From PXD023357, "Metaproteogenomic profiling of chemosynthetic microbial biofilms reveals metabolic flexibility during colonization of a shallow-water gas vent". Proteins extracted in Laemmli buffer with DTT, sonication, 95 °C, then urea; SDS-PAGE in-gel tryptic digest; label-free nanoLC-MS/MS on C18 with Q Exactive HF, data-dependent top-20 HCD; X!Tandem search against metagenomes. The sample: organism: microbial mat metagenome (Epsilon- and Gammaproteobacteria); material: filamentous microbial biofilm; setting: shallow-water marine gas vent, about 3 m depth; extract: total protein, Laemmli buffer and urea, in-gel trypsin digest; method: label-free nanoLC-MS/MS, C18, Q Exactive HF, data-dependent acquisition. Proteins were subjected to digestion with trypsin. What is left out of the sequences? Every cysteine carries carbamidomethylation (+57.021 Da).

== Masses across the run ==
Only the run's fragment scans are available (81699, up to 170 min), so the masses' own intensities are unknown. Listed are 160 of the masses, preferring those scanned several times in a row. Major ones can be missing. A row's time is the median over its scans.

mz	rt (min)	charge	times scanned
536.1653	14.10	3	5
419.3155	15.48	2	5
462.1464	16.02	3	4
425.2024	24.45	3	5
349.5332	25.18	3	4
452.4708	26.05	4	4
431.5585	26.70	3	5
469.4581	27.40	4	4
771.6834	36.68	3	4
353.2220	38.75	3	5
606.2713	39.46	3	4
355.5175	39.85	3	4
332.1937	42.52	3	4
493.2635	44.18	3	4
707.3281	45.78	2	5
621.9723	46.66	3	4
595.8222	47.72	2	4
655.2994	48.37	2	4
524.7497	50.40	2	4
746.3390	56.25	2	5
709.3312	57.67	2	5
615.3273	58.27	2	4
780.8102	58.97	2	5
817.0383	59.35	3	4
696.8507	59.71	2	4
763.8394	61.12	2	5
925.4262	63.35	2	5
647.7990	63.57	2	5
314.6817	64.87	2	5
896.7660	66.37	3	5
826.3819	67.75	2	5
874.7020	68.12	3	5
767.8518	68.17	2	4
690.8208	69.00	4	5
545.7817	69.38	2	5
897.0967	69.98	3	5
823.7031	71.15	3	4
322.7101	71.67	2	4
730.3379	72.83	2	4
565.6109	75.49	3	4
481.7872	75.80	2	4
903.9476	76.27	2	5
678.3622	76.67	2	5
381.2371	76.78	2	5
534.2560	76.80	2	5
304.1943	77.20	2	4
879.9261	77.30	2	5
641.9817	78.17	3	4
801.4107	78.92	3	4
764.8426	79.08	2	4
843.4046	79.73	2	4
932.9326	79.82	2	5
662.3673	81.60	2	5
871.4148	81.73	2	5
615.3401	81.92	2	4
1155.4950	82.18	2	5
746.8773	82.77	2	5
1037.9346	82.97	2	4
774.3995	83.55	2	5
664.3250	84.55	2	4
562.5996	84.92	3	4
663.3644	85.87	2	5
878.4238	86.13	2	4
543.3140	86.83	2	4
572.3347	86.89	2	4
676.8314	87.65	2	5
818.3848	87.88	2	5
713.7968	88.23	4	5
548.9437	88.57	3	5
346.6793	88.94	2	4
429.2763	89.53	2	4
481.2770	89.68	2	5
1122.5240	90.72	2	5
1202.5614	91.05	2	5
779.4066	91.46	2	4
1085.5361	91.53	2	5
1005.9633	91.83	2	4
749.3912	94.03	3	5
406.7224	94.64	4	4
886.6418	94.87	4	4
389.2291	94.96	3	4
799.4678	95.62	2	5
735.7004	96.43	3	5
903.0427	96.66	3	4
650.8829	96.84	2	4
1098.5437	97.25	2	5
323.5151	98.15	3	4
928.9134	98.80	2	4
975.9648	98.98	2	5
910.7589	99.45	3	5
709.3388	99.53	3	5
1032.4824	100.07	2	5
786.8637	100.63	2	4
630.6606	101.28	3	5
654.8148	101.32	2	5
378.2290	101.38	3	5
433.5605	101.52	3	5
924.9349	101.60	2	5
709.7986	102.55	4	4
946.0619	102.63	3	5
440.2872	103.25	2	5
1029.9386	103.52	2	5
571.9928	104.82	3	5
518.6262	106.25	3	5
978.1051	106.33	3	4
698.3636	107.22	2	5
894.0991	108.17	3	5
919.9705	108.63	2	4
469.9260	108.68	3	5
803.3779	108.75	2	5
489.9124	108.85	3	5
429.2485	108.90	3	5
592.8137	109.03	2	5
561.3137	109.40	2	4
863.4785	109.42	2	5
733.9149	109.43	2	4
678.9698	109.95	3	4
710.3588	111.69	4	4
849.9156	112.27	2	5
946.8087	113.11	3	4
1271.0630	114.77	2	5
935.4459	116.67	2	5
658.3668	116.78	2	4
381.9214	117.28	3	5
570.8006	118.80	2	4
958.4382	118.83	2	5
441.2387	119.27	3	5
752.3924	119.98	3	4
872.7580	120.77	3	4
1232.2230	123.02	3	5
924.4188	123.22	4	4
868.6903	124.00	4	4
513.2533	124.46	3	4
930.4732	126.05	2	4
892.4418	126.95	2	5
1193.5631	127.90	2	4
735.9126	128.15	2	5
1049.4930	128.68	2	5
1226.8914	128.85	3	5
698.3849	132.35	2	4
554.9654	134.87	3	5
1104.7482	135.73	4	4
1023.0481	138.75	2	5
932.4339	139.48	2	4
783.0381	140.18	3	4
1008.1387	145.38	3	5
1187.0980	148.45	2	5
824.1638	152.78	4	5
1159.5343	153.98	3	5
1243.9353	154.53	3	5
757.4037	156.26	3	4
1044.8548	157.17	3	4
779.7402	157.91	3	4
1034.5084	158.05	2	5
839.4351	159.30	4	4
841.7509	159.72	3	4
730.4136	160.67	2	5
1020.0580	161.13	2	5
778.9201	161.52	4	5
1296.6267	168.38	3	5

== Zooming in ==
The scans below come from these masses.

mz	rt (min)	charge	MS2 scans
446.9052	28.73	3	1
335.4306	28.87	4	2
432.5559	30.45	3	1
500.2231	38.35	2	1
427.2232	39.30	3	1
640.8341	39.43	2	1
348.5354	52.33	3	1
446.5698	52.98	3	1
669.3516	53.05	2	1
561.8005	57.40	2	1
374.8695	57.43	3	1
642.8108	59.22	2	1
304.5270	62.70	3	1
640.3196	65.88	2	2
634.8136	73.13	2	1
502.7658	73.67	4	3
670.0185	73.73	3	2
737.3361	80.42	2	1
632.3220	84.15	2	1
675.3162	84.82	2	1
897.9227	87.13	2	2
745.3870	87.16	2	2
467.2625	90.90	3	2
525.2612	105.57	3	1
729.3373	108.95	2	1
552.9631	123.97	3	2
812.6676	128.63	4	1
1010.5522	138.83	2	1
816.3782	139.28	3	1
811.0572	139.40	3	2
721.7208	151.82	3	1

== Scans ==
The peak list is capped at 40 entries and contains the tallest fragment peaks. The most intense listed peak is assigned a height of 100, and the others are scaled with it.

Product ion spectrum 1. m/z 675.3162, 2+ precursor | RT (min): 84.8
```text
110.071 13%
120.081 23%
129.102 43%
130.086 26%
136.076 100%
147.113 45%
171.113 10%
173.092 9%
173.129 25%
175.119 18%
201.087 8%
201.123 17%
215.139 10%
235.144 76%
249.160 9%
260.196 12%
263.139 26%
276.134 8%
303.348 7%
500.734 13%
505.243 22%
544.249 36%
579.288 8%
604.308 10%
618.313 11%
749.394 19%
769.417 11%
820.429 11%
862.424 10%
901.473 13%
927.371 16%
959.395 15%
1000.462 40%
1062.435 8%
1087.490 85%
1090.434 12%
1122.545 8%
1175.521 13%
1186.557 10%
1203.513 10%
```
Rank 1: YVSPEAEEYLK, carrying a sodium ion in place of a proton (+21.982 Da) at an undetermined site (fairly confident, 90%)
Peaks accounted for: [(129.102, "y1-H2O"), (130.086, "y1-NH3"), (136.076, "immonium Y"), (147.113, "y1"), (173.092, "int(EA-CO)"), (201.087, "int(EA)"), (235.144, "a2"), (260.196, "y2"), (263.139, "b2"), (500.734, "y8²⁺"), (544.249, "y9²⁺"), (927.371, "b8"), (1000.462, "y8"), (1062.435, "a9"), (1087.490, "y9"), (1090.434, "b9"), (1175.521, "a10"), (1186.557, "y10"), (1203.513, "b10")]

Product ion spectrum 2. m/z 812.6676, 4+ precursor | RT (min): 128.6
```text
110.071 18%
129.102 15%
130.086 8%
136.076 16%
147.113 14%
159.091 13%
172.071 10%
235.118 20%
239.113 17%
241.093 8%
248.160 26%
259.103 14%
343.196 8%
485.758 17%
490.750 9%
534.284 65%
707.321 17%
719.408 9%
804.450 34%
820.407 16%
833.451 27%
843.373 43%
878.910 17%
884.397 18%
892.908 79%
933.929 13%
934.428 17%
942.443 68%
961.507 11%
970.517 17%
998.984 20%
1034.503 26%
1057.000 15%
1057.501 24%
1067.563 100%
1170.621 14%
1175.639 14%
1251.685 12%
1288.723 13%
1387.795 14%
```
Rank 1: unknown

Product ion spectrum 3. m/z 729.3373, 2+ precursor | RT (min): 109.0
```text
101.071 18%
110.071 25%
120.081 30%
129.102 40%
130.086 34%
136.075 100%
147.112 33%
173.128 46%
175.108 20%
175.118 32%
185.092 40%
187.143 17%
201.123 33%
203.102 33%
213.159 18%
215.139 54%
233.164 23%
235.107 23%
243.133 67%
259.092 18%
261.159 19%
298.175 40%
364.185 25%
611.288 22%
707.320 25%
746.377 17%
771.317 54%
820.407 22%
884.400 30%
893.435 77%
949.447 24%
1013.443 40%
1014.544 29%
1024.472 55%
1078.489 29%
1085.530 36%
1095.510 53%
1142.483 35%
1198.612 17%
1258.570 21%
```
Rank 1: TTLEELCAM[+15.9949]M[+15.9949]VK (confident, 99%)
Peaks accounted for: [(129.102, "y1-H2O"), (130.086, "y1-NH3"), (147.112, "y1"), (175.108, "a2"), (185.092, "b2-H2O"), (203.102, "b2"), (298.175, "b3-H2O"), (611.288, "y5"), (707.320, "y6-CH4SO"), (771.317, "y6"), (820.407, "y7-CH4SO"), (884.400, "y7"), (949.447, "y8-CH4SO"), (1013.443, "y8"), (1078.489, "y9-CH4SO"), (1142.483, "y9")]

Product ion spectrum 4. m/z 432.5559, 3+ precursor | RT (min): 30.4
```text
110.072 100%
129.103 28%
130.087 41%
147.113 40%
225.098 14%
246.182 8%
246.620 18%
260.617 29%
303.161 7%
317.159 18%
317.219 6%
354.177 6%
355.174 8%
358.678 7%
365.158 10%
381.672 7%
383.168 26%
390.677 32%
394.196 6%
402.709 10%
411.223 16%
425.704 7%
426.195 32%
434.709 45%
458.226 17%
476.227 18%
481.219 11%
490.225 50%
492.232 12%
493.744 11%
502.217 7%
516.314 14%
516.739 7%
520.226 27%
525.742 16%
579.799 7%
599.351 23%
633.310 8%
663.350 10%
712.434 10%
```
Rank 1: HSSAHLM[+15.9949]AQAVK (confident, 99%)
Peaks accounted for: [(110.072, "immonium H"), (129.103, "y1-H2O"), (130.087, "y1-NH3"), (147.113, "y1"), (225.098, "b2"), (246.182, "y2"), (260.617, "b5²⁺"), (317.159, "b6²⁺"), (317.219, "y3"), (355.174, "a4"), (365.158, "b4-H2O"), (381.672, "b7-H2O²⁺"), (383.168, "b4"), (390.677, "b7²⁺"), (411.223, "p-CH4SO³⁺"), (426.195, "b8²⁺"), (481.219, "b9-H2O²⁺"), (490.225, "b9²⁺"), (492.232, "a5"), (502.217, "b5-H2O"), (516.314, "y5"), (516.739, "b10-H2O²⁺"), (520.226, "b5"), (525.742, "b10²⁺"), (579.799, "y11²⁺"), (599.351, "y6-CH4SO"), (633.310, "b6"), (663.350, "y6"), (712.434, "y7-CH4SO")]

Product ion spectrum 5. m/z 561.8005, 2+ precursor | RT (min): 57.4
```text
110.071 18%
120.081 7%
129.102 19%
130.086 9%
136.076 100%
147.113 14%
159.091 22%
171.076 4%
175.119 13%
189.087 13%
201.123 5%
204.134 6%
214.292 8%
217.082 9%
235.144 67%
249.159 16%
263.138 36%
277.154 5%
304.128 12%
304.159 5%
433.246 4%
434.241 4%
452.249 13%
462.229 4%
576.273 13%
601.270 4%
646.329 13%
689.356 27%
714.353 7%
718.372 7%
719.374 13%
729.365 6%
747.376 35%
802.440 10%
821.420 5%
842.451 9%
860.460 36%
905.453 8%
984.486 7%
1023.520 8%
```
Rank 1: VYLTGHTGFK (confident, 99%)
Peaks accounted for: [(110.071, "immonium H"), (120.081, "immonium F"), (129.102, "y1-H2O"), (130.086, "y1-NH3"), (136.076, "immonium Y"), (147.113, "y1"), (235.144, "a2"), (263.138, "b2"), (277.154, "y2-NH3"), (434.241, "y4-H2O"), (452.249, "y4"), (646.329, "y6"), (729.365, "y7-H2O"), (747.376, "y7"), (842.451, "y8-H2O"), (860.460, "y8"), (1023.520, "y9")]

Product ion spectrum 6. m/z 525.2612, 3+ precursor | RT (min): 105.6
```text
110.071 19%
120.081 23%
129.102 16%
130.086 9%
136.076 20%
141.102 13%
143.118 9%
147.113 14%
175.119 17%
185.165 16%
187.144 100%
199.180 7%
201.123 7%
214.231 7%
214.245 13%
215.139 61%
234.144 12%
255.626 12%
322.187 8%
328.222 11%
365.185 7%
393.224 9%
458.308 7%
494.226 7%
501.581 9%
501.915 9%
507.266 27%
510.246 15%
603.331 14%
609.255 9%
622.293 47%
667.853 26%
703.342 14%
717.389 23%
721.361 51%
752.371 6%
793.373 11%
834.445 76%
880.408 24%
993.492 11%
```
Rank 1: APGFAHLASLDEM[+15.9949]AK (confident, 98%)
Peaks accounted for: [(110.071, "immonium H"), (120.081, "immonium F"), (129.102, "y1-H2O"), (130.086, "y1-NH3"), (141.102, "a2"), (147.113, "y1"), (201.123, "y2-NH3"), (365.185, "y3"), (494.226, "y4"), (501.581, "y14³⁺"), (501.915, "y14³⁺ isotope"), (609.255, "y5"), (703.342, "y13²⁺"), (880.408, "y8"), (993.492, "y9")]

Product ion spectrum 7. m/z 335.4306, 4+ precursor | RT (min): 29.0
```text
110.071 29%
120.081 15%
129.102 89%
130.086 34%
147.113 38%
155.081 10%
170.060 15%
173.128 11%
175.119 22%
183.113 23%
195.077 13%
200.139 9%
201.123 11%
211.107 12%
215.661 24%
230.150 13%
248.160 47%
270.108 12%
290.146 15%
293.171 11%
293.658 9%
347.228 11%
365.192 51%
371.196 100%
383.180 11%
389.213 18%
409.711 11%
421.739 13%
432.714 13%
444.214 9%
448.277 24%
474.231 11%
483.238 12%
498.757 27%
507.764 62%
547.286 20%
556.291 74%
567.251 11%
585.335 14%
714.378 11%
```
Rank 1: INPGDKEHTVTK (confident, 99%)
Peaks accounted for: [(110.071, "immonium H"), (129.102, "y1-H2O"), (130.086, "y1-NH3"), (147.113, "y1"), (155.081, "int(PG)"), (173.128, "int(TV-CO)"), (183.113, "int(TV-H2O)"), (200.139, "a2"), (201.123, "int(TV)"), (211.107, "b2-NH3"), (230.150, "y2-H2O"), (248.160, "y2"), (270.108, "int(PGD)"), (293.171, "y5²⁺"), (347.228, "y3"), (371.196, "y10³⁺"), (421.739, "y7²⁺"), (448.277, "y4"), (498.757, "y9-H2O²⁺"), (507.764, "y9²⁺"), (547.286, "y10-H2O²⁺"), (556.291, "y10²⁺"), (585.335, "y5"), (714.378, "y6")]

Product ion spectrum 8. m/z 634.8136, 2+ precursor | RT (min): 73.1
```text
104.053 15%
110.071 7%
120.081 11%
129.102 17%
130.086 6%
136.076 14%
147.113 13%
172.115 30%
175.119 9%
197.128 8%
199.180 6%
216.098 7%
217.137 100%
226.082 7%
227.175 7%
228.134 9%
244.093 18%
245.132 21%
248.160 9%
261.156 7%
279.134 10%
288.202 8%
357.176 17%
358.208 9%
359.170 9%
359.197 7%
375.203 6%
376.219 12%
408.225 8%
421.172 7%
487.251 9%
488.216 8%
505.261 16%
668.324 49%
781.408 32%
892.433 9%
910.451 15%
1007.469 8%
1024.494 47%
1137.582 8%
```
Rank 1: MLNEIYEQTK (confident, 99%)
Peaks accounted for: [(104.053, "immonium M"), (129.102, "y1-H2O"), (130.086, "y1-NH3"), (136.076, "immonium Y"), (147.113, "y1"), (216.098, "int(NE-CO)"), (217.137, "a2"), (226.082, "int(NE-H2O)"), (228.134, "int(LN)"), (244.093, "int(NE)"), (245.132, "b2"), (248.160, "y2"), (357.176, "int(LNE)"), (358.208, "y3-H2O"), (359.170, "b3"), (376.219, "y3"), (421.172, "int(YEQ)"), (487.251, "y4-H2O"), (488.216, "b4"), (505.261, "y4"), (668.324, "y5"), (781.408, "y6"), (892.433, "y7-H2O"), (910.451, "y7"), (1007.469, "y8-NH3"), (1024.494, "y8"), (1137.582, "y9")]

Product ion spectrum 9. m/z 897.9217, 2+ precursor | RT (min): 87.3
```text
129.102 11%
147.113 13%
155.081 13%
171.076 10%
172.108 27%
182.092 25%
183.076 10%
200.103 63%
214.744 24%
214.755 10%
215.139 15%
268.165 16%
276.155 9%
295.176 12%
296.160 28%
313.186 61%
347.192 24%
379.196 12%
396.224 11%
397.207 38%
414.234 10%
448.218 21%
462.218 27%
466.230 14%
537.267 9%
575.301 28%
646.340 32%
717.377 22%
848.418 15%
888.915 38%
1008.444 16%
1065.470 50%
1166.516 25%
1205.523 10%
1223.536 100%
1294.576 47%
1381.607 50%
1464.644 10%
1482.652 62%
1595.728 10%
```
Rank 1: QAITSAGTGCMAALDAEK (confident, 99%)
Peaks accounted for: [(129.102, "y1-H2O"), (147.113, "y1"), (172.108, "a2"), (182.092, "b2-H2O"), (183.076, "b2-NH3"), (200.103, "b2"), (215.139, "int(IT)"), (276.155, "y2"), (295.176, "b3-H2O"), (296.160, "b3-NH3"), (313.186, "b3"), (347.192, "y3"), (396.224, "b4-H2O"), (397.207, "b4-NH3"), (414.234, "b4"), (462.218, "y4"), (575.301, "y5"), (646.340, "y6"), (717.377, "y7"), (848.418, "y8"), (888.915, "p-H2O²⁺"), (1008.444, "y9"), (1065.470, "y10"), (1166.516, "y11"), (1205.523, "y12-H2O"), (1223.536, "y12"), (1294.576, "y13"), (1381.607, "y14"), (1464.644, "y15-H2O"), (1482.652, "y15"), (1595.728, "y16")]

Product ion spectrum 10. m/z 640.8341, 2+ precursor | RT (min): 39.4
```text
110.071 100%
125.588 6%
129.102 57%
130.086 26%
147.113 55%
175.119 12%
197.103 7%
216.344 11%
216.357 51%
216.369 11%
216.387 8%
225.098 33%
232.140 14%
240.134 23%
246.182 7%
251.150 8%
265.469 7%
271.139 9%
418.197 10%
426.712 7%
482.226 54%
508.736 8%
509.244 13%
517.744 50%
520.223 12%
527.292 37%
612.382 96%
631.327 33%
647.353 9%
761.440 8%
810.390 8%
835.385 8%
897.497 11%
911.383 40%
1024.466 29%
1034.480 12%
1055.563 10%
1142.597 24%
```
Rank 1: HSSAHLMAQAVK at M+1 (confident, 99%)
Peaks accounted for: [(110.071, "immonium H"), (129.102, "y1-H2O"), (130.086, "y1-NH3"), (147.113, "y1"), (197.103, "a2"), (225.098, "b2"), (246.182, "y2"), (251.150, "int(HL)"), (271.139, "int(AQA)"), (418.197, "b8²⁺"), (482.226, "b9²⁺"), (508.736, "b10-H2O²⁺"), (517.744, "b10²⁺"), (520.223, "b5"), (631.327, "p-H2O²⁺"), (647.353, "y6"), (835.385, "b8"), (897.497, "y8"), (1034.480, "b10"), (1055.563, "y10"), (1142.597, "y11")]

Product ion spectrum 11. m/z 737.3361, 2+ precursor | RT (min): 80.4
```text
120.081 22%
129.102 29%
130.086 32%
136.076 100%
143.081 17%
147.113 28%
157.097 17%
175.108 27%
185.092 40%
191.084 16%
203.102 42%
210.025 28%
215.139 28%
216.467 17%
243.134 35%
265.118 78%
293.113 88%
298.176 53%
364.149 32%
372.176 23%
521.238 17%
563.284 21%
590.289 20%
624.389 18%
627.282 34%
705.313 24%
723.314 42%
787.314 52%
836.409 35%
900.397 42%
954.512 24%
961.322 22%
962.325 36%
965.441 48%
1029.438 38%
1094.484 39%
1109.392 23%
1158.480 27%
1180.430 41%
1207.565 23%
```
Compared with scan 3, this peptide measures about 16.00 Da heavier. The peaks in common include that scan's b2 and y1. Moved by the same mass: scan 3's y5 to 627.282, y6 to 787.314, y7 to 900.397, y8 to 1029.438, y9 to 1158.480.
Rank 1: TTLEELCAM[+31.9898]M[+15.9949]VK (fairly confident, 85%)
Peaks accounted for: [(129.102, "y1-H2O"), (130.086, "y1-NH3"), (147.113, "y1"), (175.108, "a2"), (185.092, "b2-H2O"), (203.102, "b2"), (298.176, "b3-H2O"), (372.176, "int(LEE)"), (563.284, "y5-CH4SO"), (627.282, "y5"), (723.314, "y6-CH4SO"), (787.314, "y6"), (900.397, "y7"), (965.441, "y8-CH4SO"), (1029.438, "y8"), (1094.484, "y9-CH4SO"), (1158.480, "y9"), (1207.565, "y10-CH4SO")]

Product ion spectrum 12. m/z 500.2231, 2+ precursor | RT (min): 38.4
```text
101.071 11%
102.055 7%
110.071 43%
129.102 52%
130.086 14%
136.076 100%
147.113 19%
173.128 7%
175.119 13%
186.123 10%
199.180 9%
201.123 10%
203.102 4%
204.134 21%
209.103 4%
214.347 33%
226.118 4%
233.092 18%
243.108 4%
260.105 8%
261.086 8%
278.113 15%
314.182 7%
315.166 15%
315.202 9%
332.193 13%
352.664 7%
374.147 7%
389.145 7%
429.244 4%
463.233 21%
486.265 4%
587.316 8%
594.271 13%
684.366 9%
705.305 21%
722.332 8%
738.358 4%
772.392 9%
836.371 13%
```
Rank 1: YNQMMQGK (confident, 99%)
Peaks accounted for: [(101.071, "immonium Q"), (129.102, "y1-H2O"), (130.086, "y1-NH3"), (136.076, "immonium Y"), (147.113, "y1"), (186.123, "y2-H2O"), (204.134, "y2"), (243.108, "int(NQ)"), (260.105, "b2-H2O"), (261.086, "b2-NH3"), (278.113, "b2"), (314.182, "y3-H2O"), (315.166, "y3-NH3"), (332.193, "y3"), (374.147, "int(NQM)"), (389.145, "b3-NH3"), (463.233, "y4"), (594.271, "y5"), (705.305, "y6-NH3"), (722.332, "y6"), (836.371, "y7")]

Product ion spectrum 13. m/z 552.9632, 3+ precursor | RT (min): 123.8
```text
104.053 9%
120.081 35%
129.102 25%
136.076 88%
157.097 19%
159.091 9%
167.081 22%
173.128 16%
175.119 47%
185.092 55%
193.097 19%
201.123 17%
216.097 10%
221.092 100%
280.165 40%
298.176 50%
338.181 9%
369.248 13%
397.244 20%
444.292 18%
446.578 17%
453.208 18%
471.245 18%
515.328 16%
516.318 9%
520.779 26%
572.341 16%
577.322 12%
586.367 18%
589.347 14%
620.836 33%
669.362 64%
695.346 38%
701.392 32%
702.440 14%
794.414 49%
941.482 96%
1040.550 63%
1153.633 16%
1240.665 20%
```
Rank 1: YGVPSIVFVNKYDR (confident, 99%)
Peaks accounted for: [(120.081, "immonium F"), (129.102, "int(GV-CO)"), (136.076, "immonium Y"), (157.097, "int(GV)"), (167.081, "int(PS-H2O)"), (173.128, "int(SI-CO)"), (175.119, "y1"), (185.092, "int(PS)"), (193.097, "a2"), (201.123, "int(SI)"), (221.092, "b2"), (280.165, "int(PSI-H2O)"), (298.176, "int(PSI)"), (397.244, "int(VPSI)"), (446.578, "y11³⁺"), (453.208, "y3"), (471.245, "y7²⁺"), (520.779, "y8²⁺"), (577.322, "y9²⁺"), (620.836, "y10²⁺"), (669.362, "y11²⁺"), (695.346, "y5"), (794.414, "y6"), (941.482, "y7"), (1040.550, "y8"), (1153.633, "y9"), (1240.665, "y10")]

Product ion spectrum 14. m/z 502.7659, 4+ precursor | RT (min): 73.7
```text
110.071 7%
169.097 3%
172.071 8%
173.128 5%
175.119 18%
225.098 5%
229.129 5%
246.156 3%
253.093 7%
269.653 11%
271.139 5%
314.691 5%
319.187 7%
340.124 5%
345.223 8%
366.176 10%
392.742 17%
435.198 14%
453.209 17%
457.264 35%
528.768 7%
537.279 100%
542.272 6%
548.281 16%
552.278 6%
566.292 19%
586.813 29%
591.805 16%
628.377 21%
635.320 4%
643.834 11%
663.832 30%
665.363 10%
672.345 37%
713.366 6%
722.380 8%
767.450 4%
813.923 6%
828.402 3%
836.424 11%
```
Rank 1: IDHSLVGNVCERPSVVAR (confident, 99%)
Peaks accounted for: [(110.071, "immonium H"), (172.071, "int(GN)"), (175.119, "y1"), (225.098, "int(HS)"), (229.129, "y2-NH3"), (246.156, "y2"), (253.093, "int(DH)"), (271.139, "int(VGN)"), (314.691, "y6²⁺"), (340.124, "int(DHS)"), (345.223, "y3"), (366.176, "b3"), (392.742, "y7²⁺"), (435.198, "b4-H2O"), (453.209, "b4"), (457.264, "y8²⁺"), (528.768, "y9-NH3²⁺"), (537.279, "y9²⁺"), (548.281, "b5-H2O"), (566.292, "b5"), (586.813, "y10²⁺"), (628.377, "y6"), (635.320, "y11-NH3²⁺"), (643.834, "y11²⁺"), (663.832, "y12-NH3²⁺"), (665.363, "b6"), (672.345, "y12²⁺"), (713.366, "y13-NH3²⁺"), (722.380, "b7"), (767.450, "y7-NH3"), (836.424, "b8")]

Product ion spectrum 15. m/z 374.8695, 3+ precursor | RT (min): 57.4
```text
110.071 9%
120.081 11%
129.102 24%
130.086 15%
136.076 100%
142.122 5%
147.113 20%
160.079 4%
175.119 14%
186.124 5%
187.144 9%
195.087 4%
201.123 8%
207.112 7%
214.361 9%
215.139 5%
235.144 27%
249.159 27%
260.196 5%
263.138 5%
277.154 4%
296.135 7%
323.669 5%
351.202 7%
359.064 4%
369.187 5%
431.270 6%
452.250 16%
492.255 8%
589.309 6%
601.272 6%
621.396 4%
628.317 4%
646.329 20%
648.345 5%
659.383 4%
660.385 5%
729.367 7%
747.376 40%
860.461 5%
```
Same neutral mass as scan 5, at another charge and at about the same time. Recurring here: scan 5's b2, y1, y4, y6, y7 and y8.
Rank 1: VYLTGHTGFK (confident, 99%)
Peaks accounted for: [(110.071, "immonium H"), (120.081, "immonium F"), (129.102, "y1-H2O"), (130.086, "y1-NH3"), (136.076, "immonium Y"), (147.113, "y1"), (187.144, "int(LT-CO)"), (195.087, "int(GH)"), (215.139, "int(LT)"), (235.144, "a2"), (263.138, "b2"), (277.154, "y2-NH3"), (296.135, "int(TGH)"), (323.669, "y6²⁺"), (351.202, "y3"), (452.250, "y4"), (589.309, "y5"), (628.317, "y6-H2O"), (646.329, "y6"), (729.367, "y7-H2O"), (747.376, "y7"), (860.461, "y8")]

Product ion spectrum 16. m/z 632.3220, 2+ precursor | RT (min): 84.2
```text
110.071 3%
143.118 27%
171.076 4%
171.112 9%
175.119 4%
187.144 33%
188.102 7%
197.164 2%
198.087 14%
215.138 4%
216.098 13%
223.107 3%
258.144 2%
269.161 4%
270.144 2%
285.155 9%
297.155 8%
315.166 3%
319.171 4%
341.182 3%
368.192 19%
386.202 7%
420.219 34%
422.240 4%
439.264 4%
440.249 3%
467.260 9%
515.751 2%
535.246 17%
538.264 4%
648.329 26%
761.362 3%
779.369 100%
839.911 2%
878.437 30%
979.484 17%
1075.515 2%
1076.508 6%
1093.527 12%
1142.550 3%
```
Rank 1: GINTVMLDTGSR (confident, 99%)
Peaks accounted for: [(143.118, "a2"), (171.112, "b2"), (175.119, "y1"), (188.102, "int(NT-CO)"), (198.087, "int(NT-H2O)"), (216.098, "int(NT)"), (285.155, "b3"), (297.155, "int(NTV-H2O)"), (315.166, "int(NTV)"), (319.171, "y3"), (368.192, "b4-H2O"), (386.202, "b4"), (420.219, "y4"), (467.260, "b5-H2O"), (535.246, "y5"), (538.264, "y10-H2O²⁺"), (648.329, "y6"), (761.362, "y7-H2O"), (779.369, "y7"), (878.437, "y8"), (979.484, "y9"), (1075.515, "y10-H2O"), (1076.508, "y10-NH3"), (1093.527, "y10")]

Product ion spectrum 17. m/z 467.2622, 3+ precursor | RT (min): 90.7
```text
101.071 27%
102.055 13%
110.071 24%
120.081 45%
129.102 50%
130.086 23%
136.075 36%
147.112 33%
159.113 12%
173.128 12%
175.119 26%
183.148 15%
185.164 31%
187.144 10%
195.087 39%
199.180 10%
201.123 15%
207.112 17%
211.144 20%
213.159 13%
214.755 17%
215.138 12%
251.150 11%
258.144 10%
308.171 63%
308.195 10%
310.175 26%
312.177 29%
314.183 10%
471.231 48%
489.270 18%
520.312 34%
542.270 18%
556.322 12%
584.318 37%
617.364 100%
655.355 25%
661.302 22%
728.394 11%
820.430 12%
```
Rank 1: GHIYIAQPPLYK (confident, 99%)
Peaks accounted for: [(101.071, "immonium Q"), (110.071, "immonium H"), (129.102, "y1-H2O"), (130.086, "y1-NH3"), (136.075, "immonium Y"), (147.112, "y1"), (183.148, "int(PL-CO)"), (195.087, "b2"), (211.144, "int(PL)"), (251.150, "int(HI)"), (308.171, "b3"), (308.195, "int(PPL)"), (310.175, "y2"), (471.231, "b4"), (520.312, "y4"), (556.322, "a5"), (584.318, "b5"), (617.364, "y5"), (655.355, "b6"), (728.394, "y6-NH3")]

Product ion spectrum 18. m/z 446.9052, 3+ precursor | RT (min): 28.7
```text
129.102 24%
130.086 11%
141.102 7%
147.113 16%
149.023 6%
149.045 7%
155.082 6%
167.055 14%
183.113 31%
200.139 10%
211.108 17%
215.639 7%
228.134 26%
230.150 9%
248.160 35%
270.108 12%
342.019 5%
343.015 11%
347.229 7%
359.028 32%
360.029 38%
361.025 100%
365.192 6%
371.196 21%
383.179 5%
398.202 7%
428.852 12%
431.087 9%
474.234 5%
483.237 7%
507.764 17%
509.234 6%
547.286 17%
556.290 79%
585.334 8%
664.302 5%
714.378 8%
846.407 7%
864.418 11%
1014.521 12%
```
Same neutral mass as scan 7, at another charge and at about the same time. Recurring here: scan 7's y1, y2, y3, y5, y6, y9²⁺, y10²⁺ and y10³⁺.
Rank 1: INPGDKEHTVTK (confident, 99%)
Peaks accounted for: [(129.102, "y1-H2O"), (130.086, "y1-NH3"), (147.113, "y1"), (155.082, "int(PG)"), (200.139, "a2"), (211.108, "b2-NH3"), (215.639, "y4-H2O²⁺"), (228.134, "b2"), (230.150, "y2-H2O"), (248.160, "y2"), (270.108, "int(PGD)"), (347.229, "y3"), (371.196, "y10³⁺"), (398.202, "int(PGDK)"), (507.764, "y9²⁺"), (547.286, "y10-H2O²⁺"), (556.290, "y10²⁺"), (585.334, "y5"), (664.302, "int(PGDKEH)"), (714.378, "y6"), (1014.521, "y9")]

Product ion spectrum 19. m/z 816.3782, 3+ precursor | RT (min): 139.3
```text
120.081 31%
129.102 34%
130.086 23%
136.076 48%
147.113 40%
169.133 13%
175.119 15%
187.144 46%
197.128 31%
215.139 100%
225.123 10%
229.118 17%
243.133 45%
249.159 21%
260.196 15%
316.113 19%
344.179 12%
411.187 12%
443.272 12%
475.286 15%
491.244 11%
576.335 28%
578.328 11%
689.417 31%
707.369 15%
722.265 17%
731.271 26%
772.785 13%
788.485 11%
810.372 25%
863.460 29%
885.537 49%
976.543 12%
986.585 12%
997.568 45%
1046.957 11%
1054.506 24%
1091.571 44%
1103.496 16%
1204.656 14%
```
Rank 1: ELLDEYEFPGDDTPIVTGSALK and a calcium ion in place of two protons (+37.947 Da), position not fixed by the fragments (tentative, 40%)
Peaks accounted for: [(120.081, "immonium F"), (129.102, "y1-H2O"), (130.086, "y1-NH3"), (136.076, "immonium Y"), (147.113, "y1"), (215.139, "a2"), (225.123, "b2-H2O"), (229.118, "int(LD)"), (243.133, "b2"), (260.196, "y2"), (443.272, "y9²⁺"), (475.286, "y5"), (576.335, "y6"), (788.485, "y8"), (810.372, "p-H2O³⁺"), (885.537, "y9"), (986.585, "y10")]

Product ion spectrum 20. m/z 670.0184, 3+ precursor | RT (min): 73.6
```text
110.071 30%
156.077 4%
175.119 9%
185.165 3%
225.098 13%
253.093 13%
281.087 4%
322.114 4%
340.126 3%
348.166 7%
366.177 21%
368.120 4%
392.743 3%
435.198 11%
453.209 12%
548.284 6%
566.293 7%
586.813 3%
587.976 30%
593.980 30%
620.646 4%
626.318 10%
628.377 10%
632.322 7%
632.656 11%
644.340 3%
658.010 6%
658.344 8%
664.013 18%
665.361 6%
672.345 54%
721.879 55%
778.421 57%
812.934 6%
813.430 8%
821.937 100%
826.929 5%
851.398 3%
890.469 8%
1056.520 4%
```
The same neutral mass as scan 14, at another charge and at about the same time. Shared peaks include scan 14's b4, b5, b6, y1, y6, y7²⁺, y10²⁺ and y12²⁺.
Rank 1: IDHSLVGNVCERPSVVAR (confident, 99%)
Peaks accounted for: [(110.071, "immonium H"), (175.119, "y1"), (225.098, "int(HS)"), (253.093, "int(DH)"), (322.114, "int(DHS-H2O)"), (340.126, "int(DHS)"), (348.166, "b3-H2O"), (366.177, "b3"), (392.743, "y7²⁺"), (435.198, "b4-H2O"), (453.209, "b4"), (548.284, "b5-H2O"), (566.293, "b5"), (586.813, "y10²⁺"), (593.980, "y16³⁺"), (628.377, "y6"), (632.322, "y17³⁺"), (632.656, "y17³⁺ isotope"), (664.013, "p-H2O³⁺"), (665.361, "b6"), (672.345, "y12²⁺"), (721.879, "y13²⁺"), (778.421, "y14²⁺"), (812.934, "y15-H2O²⁺"), (813.430, "y15-NH3²⁺"), (821.937, "y15²⁺"), (890.469, "y16²⁺"), (1056.520, "y9-NH3")]

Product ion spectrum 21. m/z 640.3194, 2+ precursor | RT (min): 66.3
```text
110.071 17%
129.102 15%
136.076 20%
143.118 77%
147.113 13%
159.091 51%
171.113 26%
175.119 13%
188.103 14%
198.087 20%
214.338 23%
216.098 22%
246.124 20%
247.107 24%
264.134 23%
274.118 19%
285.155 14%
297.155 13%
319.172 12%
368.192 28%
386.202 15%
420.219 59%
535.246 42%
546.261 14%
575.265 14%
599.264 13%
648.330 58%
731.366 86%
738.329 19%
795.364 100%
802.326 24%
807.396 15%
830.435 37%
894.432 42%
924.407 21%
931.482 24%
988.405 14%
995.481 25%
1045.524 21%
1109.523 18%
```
Against scan 16, this peptide measures about 15.99 Da heavier. The peaks in common include scan 16's b2, b3, b4, y1, y3, y4, y5 and y6. Shifted by that mass: that scan's y7 to 795.364, y8 to 894.432, y9 to 995.481, y10 to 1109.523.
Rank 1: GINTVM[+15.9949]LDTGSR (confident, 99%)
Peaks accounted for: [(143.118, "a2"), (171.113, "b2"), (175.119, "y1"), (188.103, "int(NT-CO)"), (198.087, "int(NT-H2O)"), (216.098, "int(NT)"), (285.155, "b3"), (319.172, "y3"), (368.192, "b4-H2O"), (386.202, "b4"), (420.219, "y4"), (535.246, "y5"), (546.261, "y10-H2O²⁺"), (648.330, "y6"), (731.366, "y7-CH4SO"), (795.364, "y7"), (830.435, "y8-CH4SO"), (894.432, "y8"), (931.482, "y9-CH4SO"), (995.481, "y9"), (1045.524, "y10-CH4SO"), (1109.523, "y10")]

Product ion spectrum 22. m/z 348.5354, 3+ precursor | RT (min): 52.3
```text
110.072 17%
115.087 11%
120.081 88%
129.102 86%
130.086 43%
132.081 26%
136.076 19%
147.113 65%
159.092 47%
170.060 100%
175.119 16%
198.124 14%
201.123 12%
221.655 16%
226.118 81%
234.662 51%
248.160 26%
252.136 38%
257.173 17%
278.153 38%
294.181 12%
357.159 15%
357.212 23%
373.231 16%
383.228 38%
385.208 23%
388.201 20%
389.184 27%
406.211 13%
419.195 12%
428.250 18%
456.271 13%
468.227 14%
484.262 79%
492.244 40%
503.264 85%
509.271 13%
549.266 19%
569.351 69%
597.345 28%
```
Rank 1: LKDLAPQMK (confident, 98%)
Peaks accounted for: [(129.102, "y1-H2O"), (130.086, "y1-NH3"), (147.113, "y1"), (252.136, "y4²⁺"), (278.153, "y2"), (357.159, "int(PQM)"), (357.212, "b3"), (388.201, "y3-H2O"), (389.184, "y3-NH3"), (406.211, "y3"), (428.250, "int(KDLA)"), (503.264, "y4")]

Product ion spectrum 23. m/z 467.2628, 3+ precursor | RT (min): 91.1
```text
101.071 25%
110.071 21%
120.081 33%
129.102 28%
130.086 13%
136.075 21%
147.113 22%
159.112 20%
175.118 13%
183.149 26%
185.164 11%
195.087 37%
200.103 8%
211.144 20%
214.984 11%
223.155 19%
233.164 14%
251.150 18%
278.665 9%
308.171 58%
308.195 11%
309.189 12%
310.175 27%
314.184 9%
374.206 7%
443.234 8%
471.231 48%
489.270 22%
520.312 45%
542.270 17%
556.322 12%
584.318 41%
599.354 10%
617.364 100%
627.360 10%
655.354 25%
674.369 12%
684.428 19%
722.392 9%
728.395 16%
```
The same precursor as scan 17 and at about the same time. Shared peaks include scan 17's b3, b4, b5, b6, y1, y2, y4 and y5.
Rank 1: GHIYIAQPPLYK (confident, 99%)
Peaks accounted for: [(101.071, "immonium Q"), (110.071, "immonium H"), (129.102, "y1-H2O"), (130.086, "y1-NH3"), (136.075, "immonium Y"), (147.113, "y1"), (183.149, "int(PL-CO)"), (195.087, "b2"), (200.103, "int(AQ)"), (211.144, "int(PL)"), (223.155, "int(HI-CO)"), (251.150, "int(HI)"), (308.171, "b3"), (308.195, "int(PPL)"), (309.189, "y5²⁺"), (310.175, "y2"), (374.206, "int(PLY)"), (471.231, "b4"), (520.312, "y4"), (556.322, "a5"), (584.318, "b5"), (617.364, "y5"), (627.360, "a6"), (655.354, "b6"), (728.395, "y6-NH3")]

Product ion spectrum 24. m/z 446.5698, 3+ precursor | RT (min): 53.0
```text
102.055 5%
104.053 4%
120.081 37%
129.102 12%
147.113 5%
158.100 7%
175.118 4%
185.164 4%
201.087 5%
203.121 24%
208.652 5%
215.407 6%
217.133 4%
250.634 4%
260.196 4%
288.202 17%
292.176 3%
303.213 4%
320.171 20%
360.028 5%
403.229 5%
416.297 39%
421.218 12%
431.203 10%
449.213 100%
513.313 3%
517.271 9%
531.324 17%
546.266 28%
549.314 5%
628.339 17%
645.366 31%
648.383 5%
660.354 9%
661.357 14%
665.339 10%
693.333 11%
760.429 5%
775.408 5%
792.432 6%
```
Rank 1: RYEPFNDIRK (confident, 99%)
Peaks accounted for: [(102.055, "immonium E"), (120.081, "immonium F"), (129.102, "y1-H2O"), (147.113, "y1"), (208.652, "y3²⁺"), (292.176, "a2"), (303.213, "y2"), (320.171, "b2"), (416.297, "y3"), (421.218, "a3"), (431.203, "b3-H2O"), (449.213, "b3"), (513.313, "y4-H2O"), (531.324, "y4"), (546.266, "b4"), (628.339, "y5-NH3"), (645.366, "y5"), (665.339, "a5"), (693.333, "b5"), (775.408, "y6-NH3"), (792.432, "y6")]

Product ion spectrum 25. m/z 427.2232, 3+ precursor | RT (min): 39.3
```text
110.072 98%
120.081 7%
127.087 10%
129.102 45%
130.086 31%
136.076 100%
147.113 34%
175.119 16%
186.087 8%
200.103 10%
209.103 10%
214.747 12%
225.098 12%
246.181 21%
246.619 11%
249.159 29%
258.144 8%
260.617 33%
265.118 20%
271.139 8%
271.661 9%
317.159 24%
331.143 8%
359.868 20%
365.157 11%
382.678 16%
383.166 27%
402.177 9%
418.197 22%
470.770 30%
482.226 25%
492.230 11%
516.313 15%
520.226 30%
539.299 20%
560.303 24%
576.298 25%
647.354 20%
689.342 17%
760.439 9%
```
Compared with scan 4, the neutral mass is about 16.00 Da lighter. Shared peaks include scan 4's b2, b4, b5, b5²⁺, b6²⁺, y1, y2 and y5. Moved by the same mass, divided by the ion's charge: scan 4's b7²⁺ to 382.678, b8²⁺ to 418.197, b9²⁺ to 482.226, y6 to 647.354.
Rank 1: HSSAHLMAQAVK (confident, 99%)
Peaks accounted for: [(110.072, "immonium H"), (129.102, "y1-H2O"), (130.086, "y1-NH3"), (147.113, "y1"), (200.103, "int(AQ)"), (209.103, "int(AH)"), (225.098, "b2"), (246.181, "y2"), (260.617, "b5²⁺"), (271.139, "int(AQA)"), (317.159, "b6²⁺"), (331.143, "int(MAQ)"), (365.157, "b4-H2O"), (382.678, "b7²⁺"), (383.166, "b4"), (402.177, "int(MAQA)"), (418.197, "b8²⁺"), (482.226, "b9²⁺"), (492.230, "a5"), (516.313, "y5"), (520.226, "b5"), (647.354, "y6"), (760.439, "y7")]

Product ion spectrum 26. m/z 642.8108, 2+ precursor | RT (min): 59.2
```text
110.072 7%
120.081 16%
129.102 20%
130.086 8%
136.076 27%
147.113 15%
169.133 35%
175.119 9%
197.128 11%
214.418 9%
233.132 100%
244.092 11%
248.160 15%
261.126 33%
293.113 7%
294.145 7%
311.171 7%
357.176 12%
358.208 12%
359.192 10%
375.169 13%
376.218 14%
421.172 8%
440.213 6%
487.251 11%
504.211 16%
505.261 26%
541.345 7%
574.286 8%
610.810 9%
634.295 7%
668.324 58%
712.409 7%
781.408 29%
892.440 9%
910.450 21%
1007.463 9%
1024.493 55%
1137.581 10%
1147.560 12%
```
Against scan 8, this peptide measures about 15.99 Da heavier. The peaks in common include that scan's y2, y3, y4, y5, y6, y7, y8 and y9. Shifted by that mass: scan 8's b2 to 261.126, b3 to 375.169, b4 to 504.211.
Rank 1: M[+15.9949]LNEIYEQTK (confident, 99%)
Peaks accounted for: [(129.102, "y1-H2O"), (130.086, "y1-NH3"), (136.076, "immonium Y"), (147.113, "y1"), (197.128, "b2-CH4SO"), (233.132, "a2"), (244.092, "int(NE)"), (248.160, "y2"), (261.126, "b2"), (293.113, "int(YE)"), (311.171, "b3-CH4SO"), (357.176, "int(LNE)"), (358.208, "y3-H2O"), (359.192, "y3-NH3"), (375.169, "b3"), (376.218, "y3"), (421.172, "int(YEQ)"), (440.213, "b4-CH4SO"), (487.251, "y4-H2O"), (504.211, "b4"), (505.261, "y4"), (610.810, "p-CH4SO²⁺"), (634.295, "p-NH3²⁺"), (668.324, "y5"), (781.408, "y6"), (892.440, "y7-H2O"), (910.450, "y7"), (1007.463, "y8-NH3"), (1024.493, "y8"), (1137.581, "y9")]

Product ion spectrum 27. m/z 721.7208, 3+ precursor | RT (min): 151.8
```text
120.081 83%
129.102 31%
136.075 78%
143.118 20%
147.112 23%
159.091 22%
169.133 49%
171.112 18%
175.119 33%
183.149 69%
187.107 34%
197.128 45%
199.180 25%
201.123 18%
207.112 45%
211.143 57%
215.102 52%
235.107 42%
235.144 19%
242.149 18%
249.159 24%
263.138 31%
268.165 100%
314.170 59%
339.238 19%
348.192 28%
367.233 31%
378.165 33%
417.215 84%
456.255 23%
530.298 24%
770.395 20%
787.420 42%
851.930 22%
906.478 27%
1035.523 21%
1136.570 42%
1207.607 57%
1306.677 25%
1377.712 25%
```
Rank 1: VDVYIPVAVATEGFFVTHAK (confident, 99%)
Peaks accounted for: [(120.081, "immonium F"), (129.102, "y1-H2O"), (136.075, "immonium Y"), (143.118, "int(VA-CO)"), (147.112, "y1"), (169.133, "int(PV-CO)"), (171.112, "int(VA)"), (183.149, "int(IP-CO)"), (187.107, "a2"), (197.128, "int(PV)"), (201.123, "y2-NH3"), (211.143, "int(IP)"), (215.102, "b2"), (235.144, "int(VY-CO)"), (242.149, "int(AVA)"), (263.138, "int(VY)"), (268.165, "int(PVA)"), (314.170, "b3"), (348.192, "int(FVT)"), (367.233, "int(PVAV)"), (378.165, "int(DVY)"), (456.255, "y4"), (787.420, "y15²⁺"), (906.478, "y8"), (1035.523, "y9"), (1136.570, "y10"), (1207.607, "y11"), (1306.677, "y12"), (1377.712, "y13")]

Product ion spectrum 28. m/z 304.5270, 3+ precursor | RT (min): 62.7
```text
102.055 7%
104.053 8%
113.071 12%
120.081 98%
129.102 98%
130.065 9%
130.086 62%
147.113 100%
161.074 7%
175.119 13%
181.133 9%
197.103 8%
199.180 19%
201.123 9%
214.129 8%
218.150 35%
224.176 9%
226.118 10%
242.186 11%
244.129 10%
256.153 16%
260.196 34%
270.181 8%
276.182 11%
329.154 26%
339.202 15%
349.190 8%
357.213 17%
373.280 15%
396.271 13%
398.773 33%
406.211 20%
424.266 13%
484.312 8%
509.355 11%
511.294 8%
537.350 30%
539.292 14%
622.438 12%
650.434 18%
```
Rank 1: DGRPILLK (confident, 99%)
Peaks accounted for: [(129.102, "y1-H2O"), (130.086, "y1-NH3"), (147.113, "y1"), (242.186, "y2-H2O"), (260.196, "y2"), (329.154, "b3"), (373.280, "y3"), (398.773, "y7²⁺"), (424.266, "int(GRPI)"), (511.294, "a5"), (539.292, "b5")]

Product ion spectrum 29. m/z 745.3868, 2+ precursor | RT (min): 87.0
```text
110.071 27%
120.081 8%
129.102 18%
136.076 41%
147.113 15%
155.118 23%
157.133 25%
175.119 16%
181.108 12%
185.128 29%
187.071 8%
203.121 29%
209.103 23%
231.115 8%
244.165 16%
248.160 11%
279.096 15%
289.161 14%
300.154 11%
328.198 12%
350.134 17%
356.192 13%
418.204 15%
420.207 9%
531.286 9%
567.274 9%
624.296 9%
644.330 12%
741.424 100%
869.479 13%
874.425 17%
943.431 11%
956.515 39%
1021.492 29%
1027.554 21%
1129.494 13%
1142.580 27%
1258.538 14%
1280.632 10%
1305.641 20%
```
Rank 1: LAGGGLFETGAGGSAPK (fairly confident, 90%)
Peaks accounted for: [(120.081, "immonium F"), (129.102, "y1-H2O"), (147.113, "y1"), (157.133, "a2"), (185.128, "b2"), (244.165, "y2"), (328.198, "a5"), (356.192, "b5"), (644.330, "y8"), (874.425, "y10"), (1021.492, "y11"), (1305.641, "y15")]

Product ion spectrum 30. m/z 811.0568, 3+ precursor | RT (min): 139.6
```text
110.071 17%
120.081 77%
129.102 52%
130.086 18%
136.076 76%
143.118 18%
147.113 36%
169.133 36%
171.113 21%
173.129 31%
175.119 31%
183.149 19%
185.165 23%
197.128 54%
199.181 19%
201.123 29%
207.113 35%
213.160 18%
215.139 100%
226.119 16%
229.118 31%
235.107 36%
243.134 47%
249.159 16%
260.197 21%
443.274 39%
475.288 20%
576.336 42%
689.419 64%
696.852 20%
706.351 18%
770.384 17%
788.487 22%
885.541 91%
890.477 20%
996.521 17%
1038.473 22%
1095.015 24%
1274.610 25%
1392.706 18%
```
Rank 1: none found

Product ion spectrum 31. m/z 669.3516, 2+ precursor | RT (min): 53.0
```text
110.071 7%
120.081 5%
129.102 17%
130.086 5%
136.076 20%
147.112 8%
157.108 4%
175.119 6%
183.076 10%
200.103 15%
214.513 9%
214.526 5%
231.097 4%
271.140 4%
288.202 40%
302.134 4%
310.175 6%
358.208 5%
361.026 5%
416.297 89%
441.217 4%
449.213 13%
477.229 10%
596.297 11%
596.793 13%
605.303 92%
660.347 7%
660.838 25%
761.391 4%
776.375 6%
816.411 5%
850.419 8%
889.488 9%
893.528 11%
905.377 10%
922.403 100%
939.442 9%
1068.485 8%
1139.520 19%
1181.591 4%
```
The same neutral mass as scan 24, in a different charge state and at about the same time. Shared peaks include that scan's b3, y1 and y3.
Rank 1: RYEPFNDIRK (fairly confident, 90%)
Peaks accounted for: [(120.081, "immonium F"), (129.102, "y1-H2O"), (130.086, "y1-NH3"), (136.076, "immonium Y"), (147.112, "y1"), (416.297, "y3"), (449.213, "b3"), (596.297, "b9²⁺"), (660.347, "p-H2O²⁺"), (660.838, "p-NH3²⁺"), (889.488, "y7"), (905.377, "b7-NH3"), (922.403, "b7"), (1181.591, "y9")]

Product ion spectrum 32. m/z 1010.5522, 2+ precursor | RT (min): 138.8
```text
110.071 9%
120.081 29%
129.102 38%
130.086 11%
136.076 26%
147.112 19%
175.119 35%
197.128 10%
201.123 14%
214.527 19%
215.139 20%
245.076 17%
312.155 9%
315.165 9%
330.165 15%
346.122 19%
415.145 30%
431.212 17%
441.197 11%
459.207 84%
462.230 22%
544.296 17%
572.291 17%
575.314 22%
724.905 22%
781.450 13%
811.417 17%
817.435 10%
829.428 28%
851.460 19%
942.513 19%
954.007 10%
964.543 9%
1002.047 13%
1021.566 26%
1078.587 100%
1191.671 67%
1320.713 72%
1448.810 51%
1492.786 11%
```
Rank 1: ITDEIKELGGLYILGTER (leaning, 80%); else LTDEIKELGGLYIIGTER (doubtful, 15%)
Peaks accounted for (best match): [(136.076, "immonium Y"), (175.119, "y1"), (197.128, "b2-H2O"), (215.139, "b2"), (245.076, "int(DE)"), (312.155, "b3-H2O"), (330.165, "b3"), (346.122, "int(TDE)"), (431.212, "a4"), (441.197, "b4-H2O"), (459.207, "b4"), (462.230, "y4"), (544.296, "a5"), (572.291, "b5"), (575.314, "y5"), (724.905, "y13²⁺"), (781.450, "y14²⁺"), (811.417, "b7-H2O"), (829.428, "b7"), (851.460, "y7"), (942.513, "b8"), (954.007, "y17²⁺"), (964.543, "y8"), (1021.566, "y9"), (1078.587, "y10"), (1191.671, "y11"), (1320.713, "y12"), (1448.810, "y13")]

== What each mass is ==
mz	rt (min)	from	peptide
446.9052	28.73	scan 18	INPGDKEHTVTK
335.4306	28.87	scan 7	INPGDKEHTVTK
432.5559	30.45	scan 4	HSSAHLM[+15.9949]AQAVK
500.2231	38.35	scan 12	YNQMMQGK
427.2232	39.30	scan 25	HSSAHLMAQAVK
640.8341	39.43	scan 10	HSSAHLMAQAVK at M+1
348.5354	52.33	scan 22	LKDLAPQMK
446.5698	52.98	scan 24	RYEPFNDIRK
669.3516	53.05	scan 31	RYEPFNDIRK
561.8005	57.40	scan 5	VYLTGHTGFK
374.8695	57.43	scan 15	VYLTGHTGFK
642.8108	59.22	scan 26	M[+15.9949]LNEIYEQTK
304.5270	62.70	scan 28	DGRPILLK
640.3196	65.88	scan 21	GINTVM[+15.9949]LDTGSR
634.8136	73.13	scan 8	MLNEIYEQTK
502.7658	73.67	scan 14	IDHSLVGNVCERPSVVAR
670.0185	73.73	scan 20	IDHSLVGNVCERPSVVAR
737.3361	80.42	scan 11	TTLEELCAM[+31.9898]M[+15.9949]VK
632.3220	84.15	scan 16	GINTVMLDTGSR
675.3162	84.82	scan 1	YVSPEAEEYLK and a sodium ion in place of a proton (+21.982 Da), position not fixed by the fragments
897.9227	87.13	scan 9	QAITSAGTGCMAALDAEK
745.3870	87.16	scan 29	LAGGGLFETGAGGSAPK
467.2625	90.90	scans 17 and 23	GHIYIAQPPLYK
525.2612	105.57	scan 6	APGFAHLASLDEM[+15.9949]AK
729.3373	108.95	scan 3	TTLEELCAM[+15.9949]M[+15.9949]VK
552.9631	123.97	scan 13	YGVPSIVFVNKYDR
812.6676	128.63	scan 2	unlabelled
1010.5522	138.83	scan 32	ITDEIKELGGLYILGTER (I or L uncertain)
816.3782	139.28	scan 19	ELLDEYEFPGDDTPIVTGSALK + a calcium ion in place of two protons (+37.947 Da) (site open) (only a guess)
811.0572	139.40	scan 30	unlabelled
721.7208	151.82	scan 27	VDVYIPVAVATEGFFVTHAK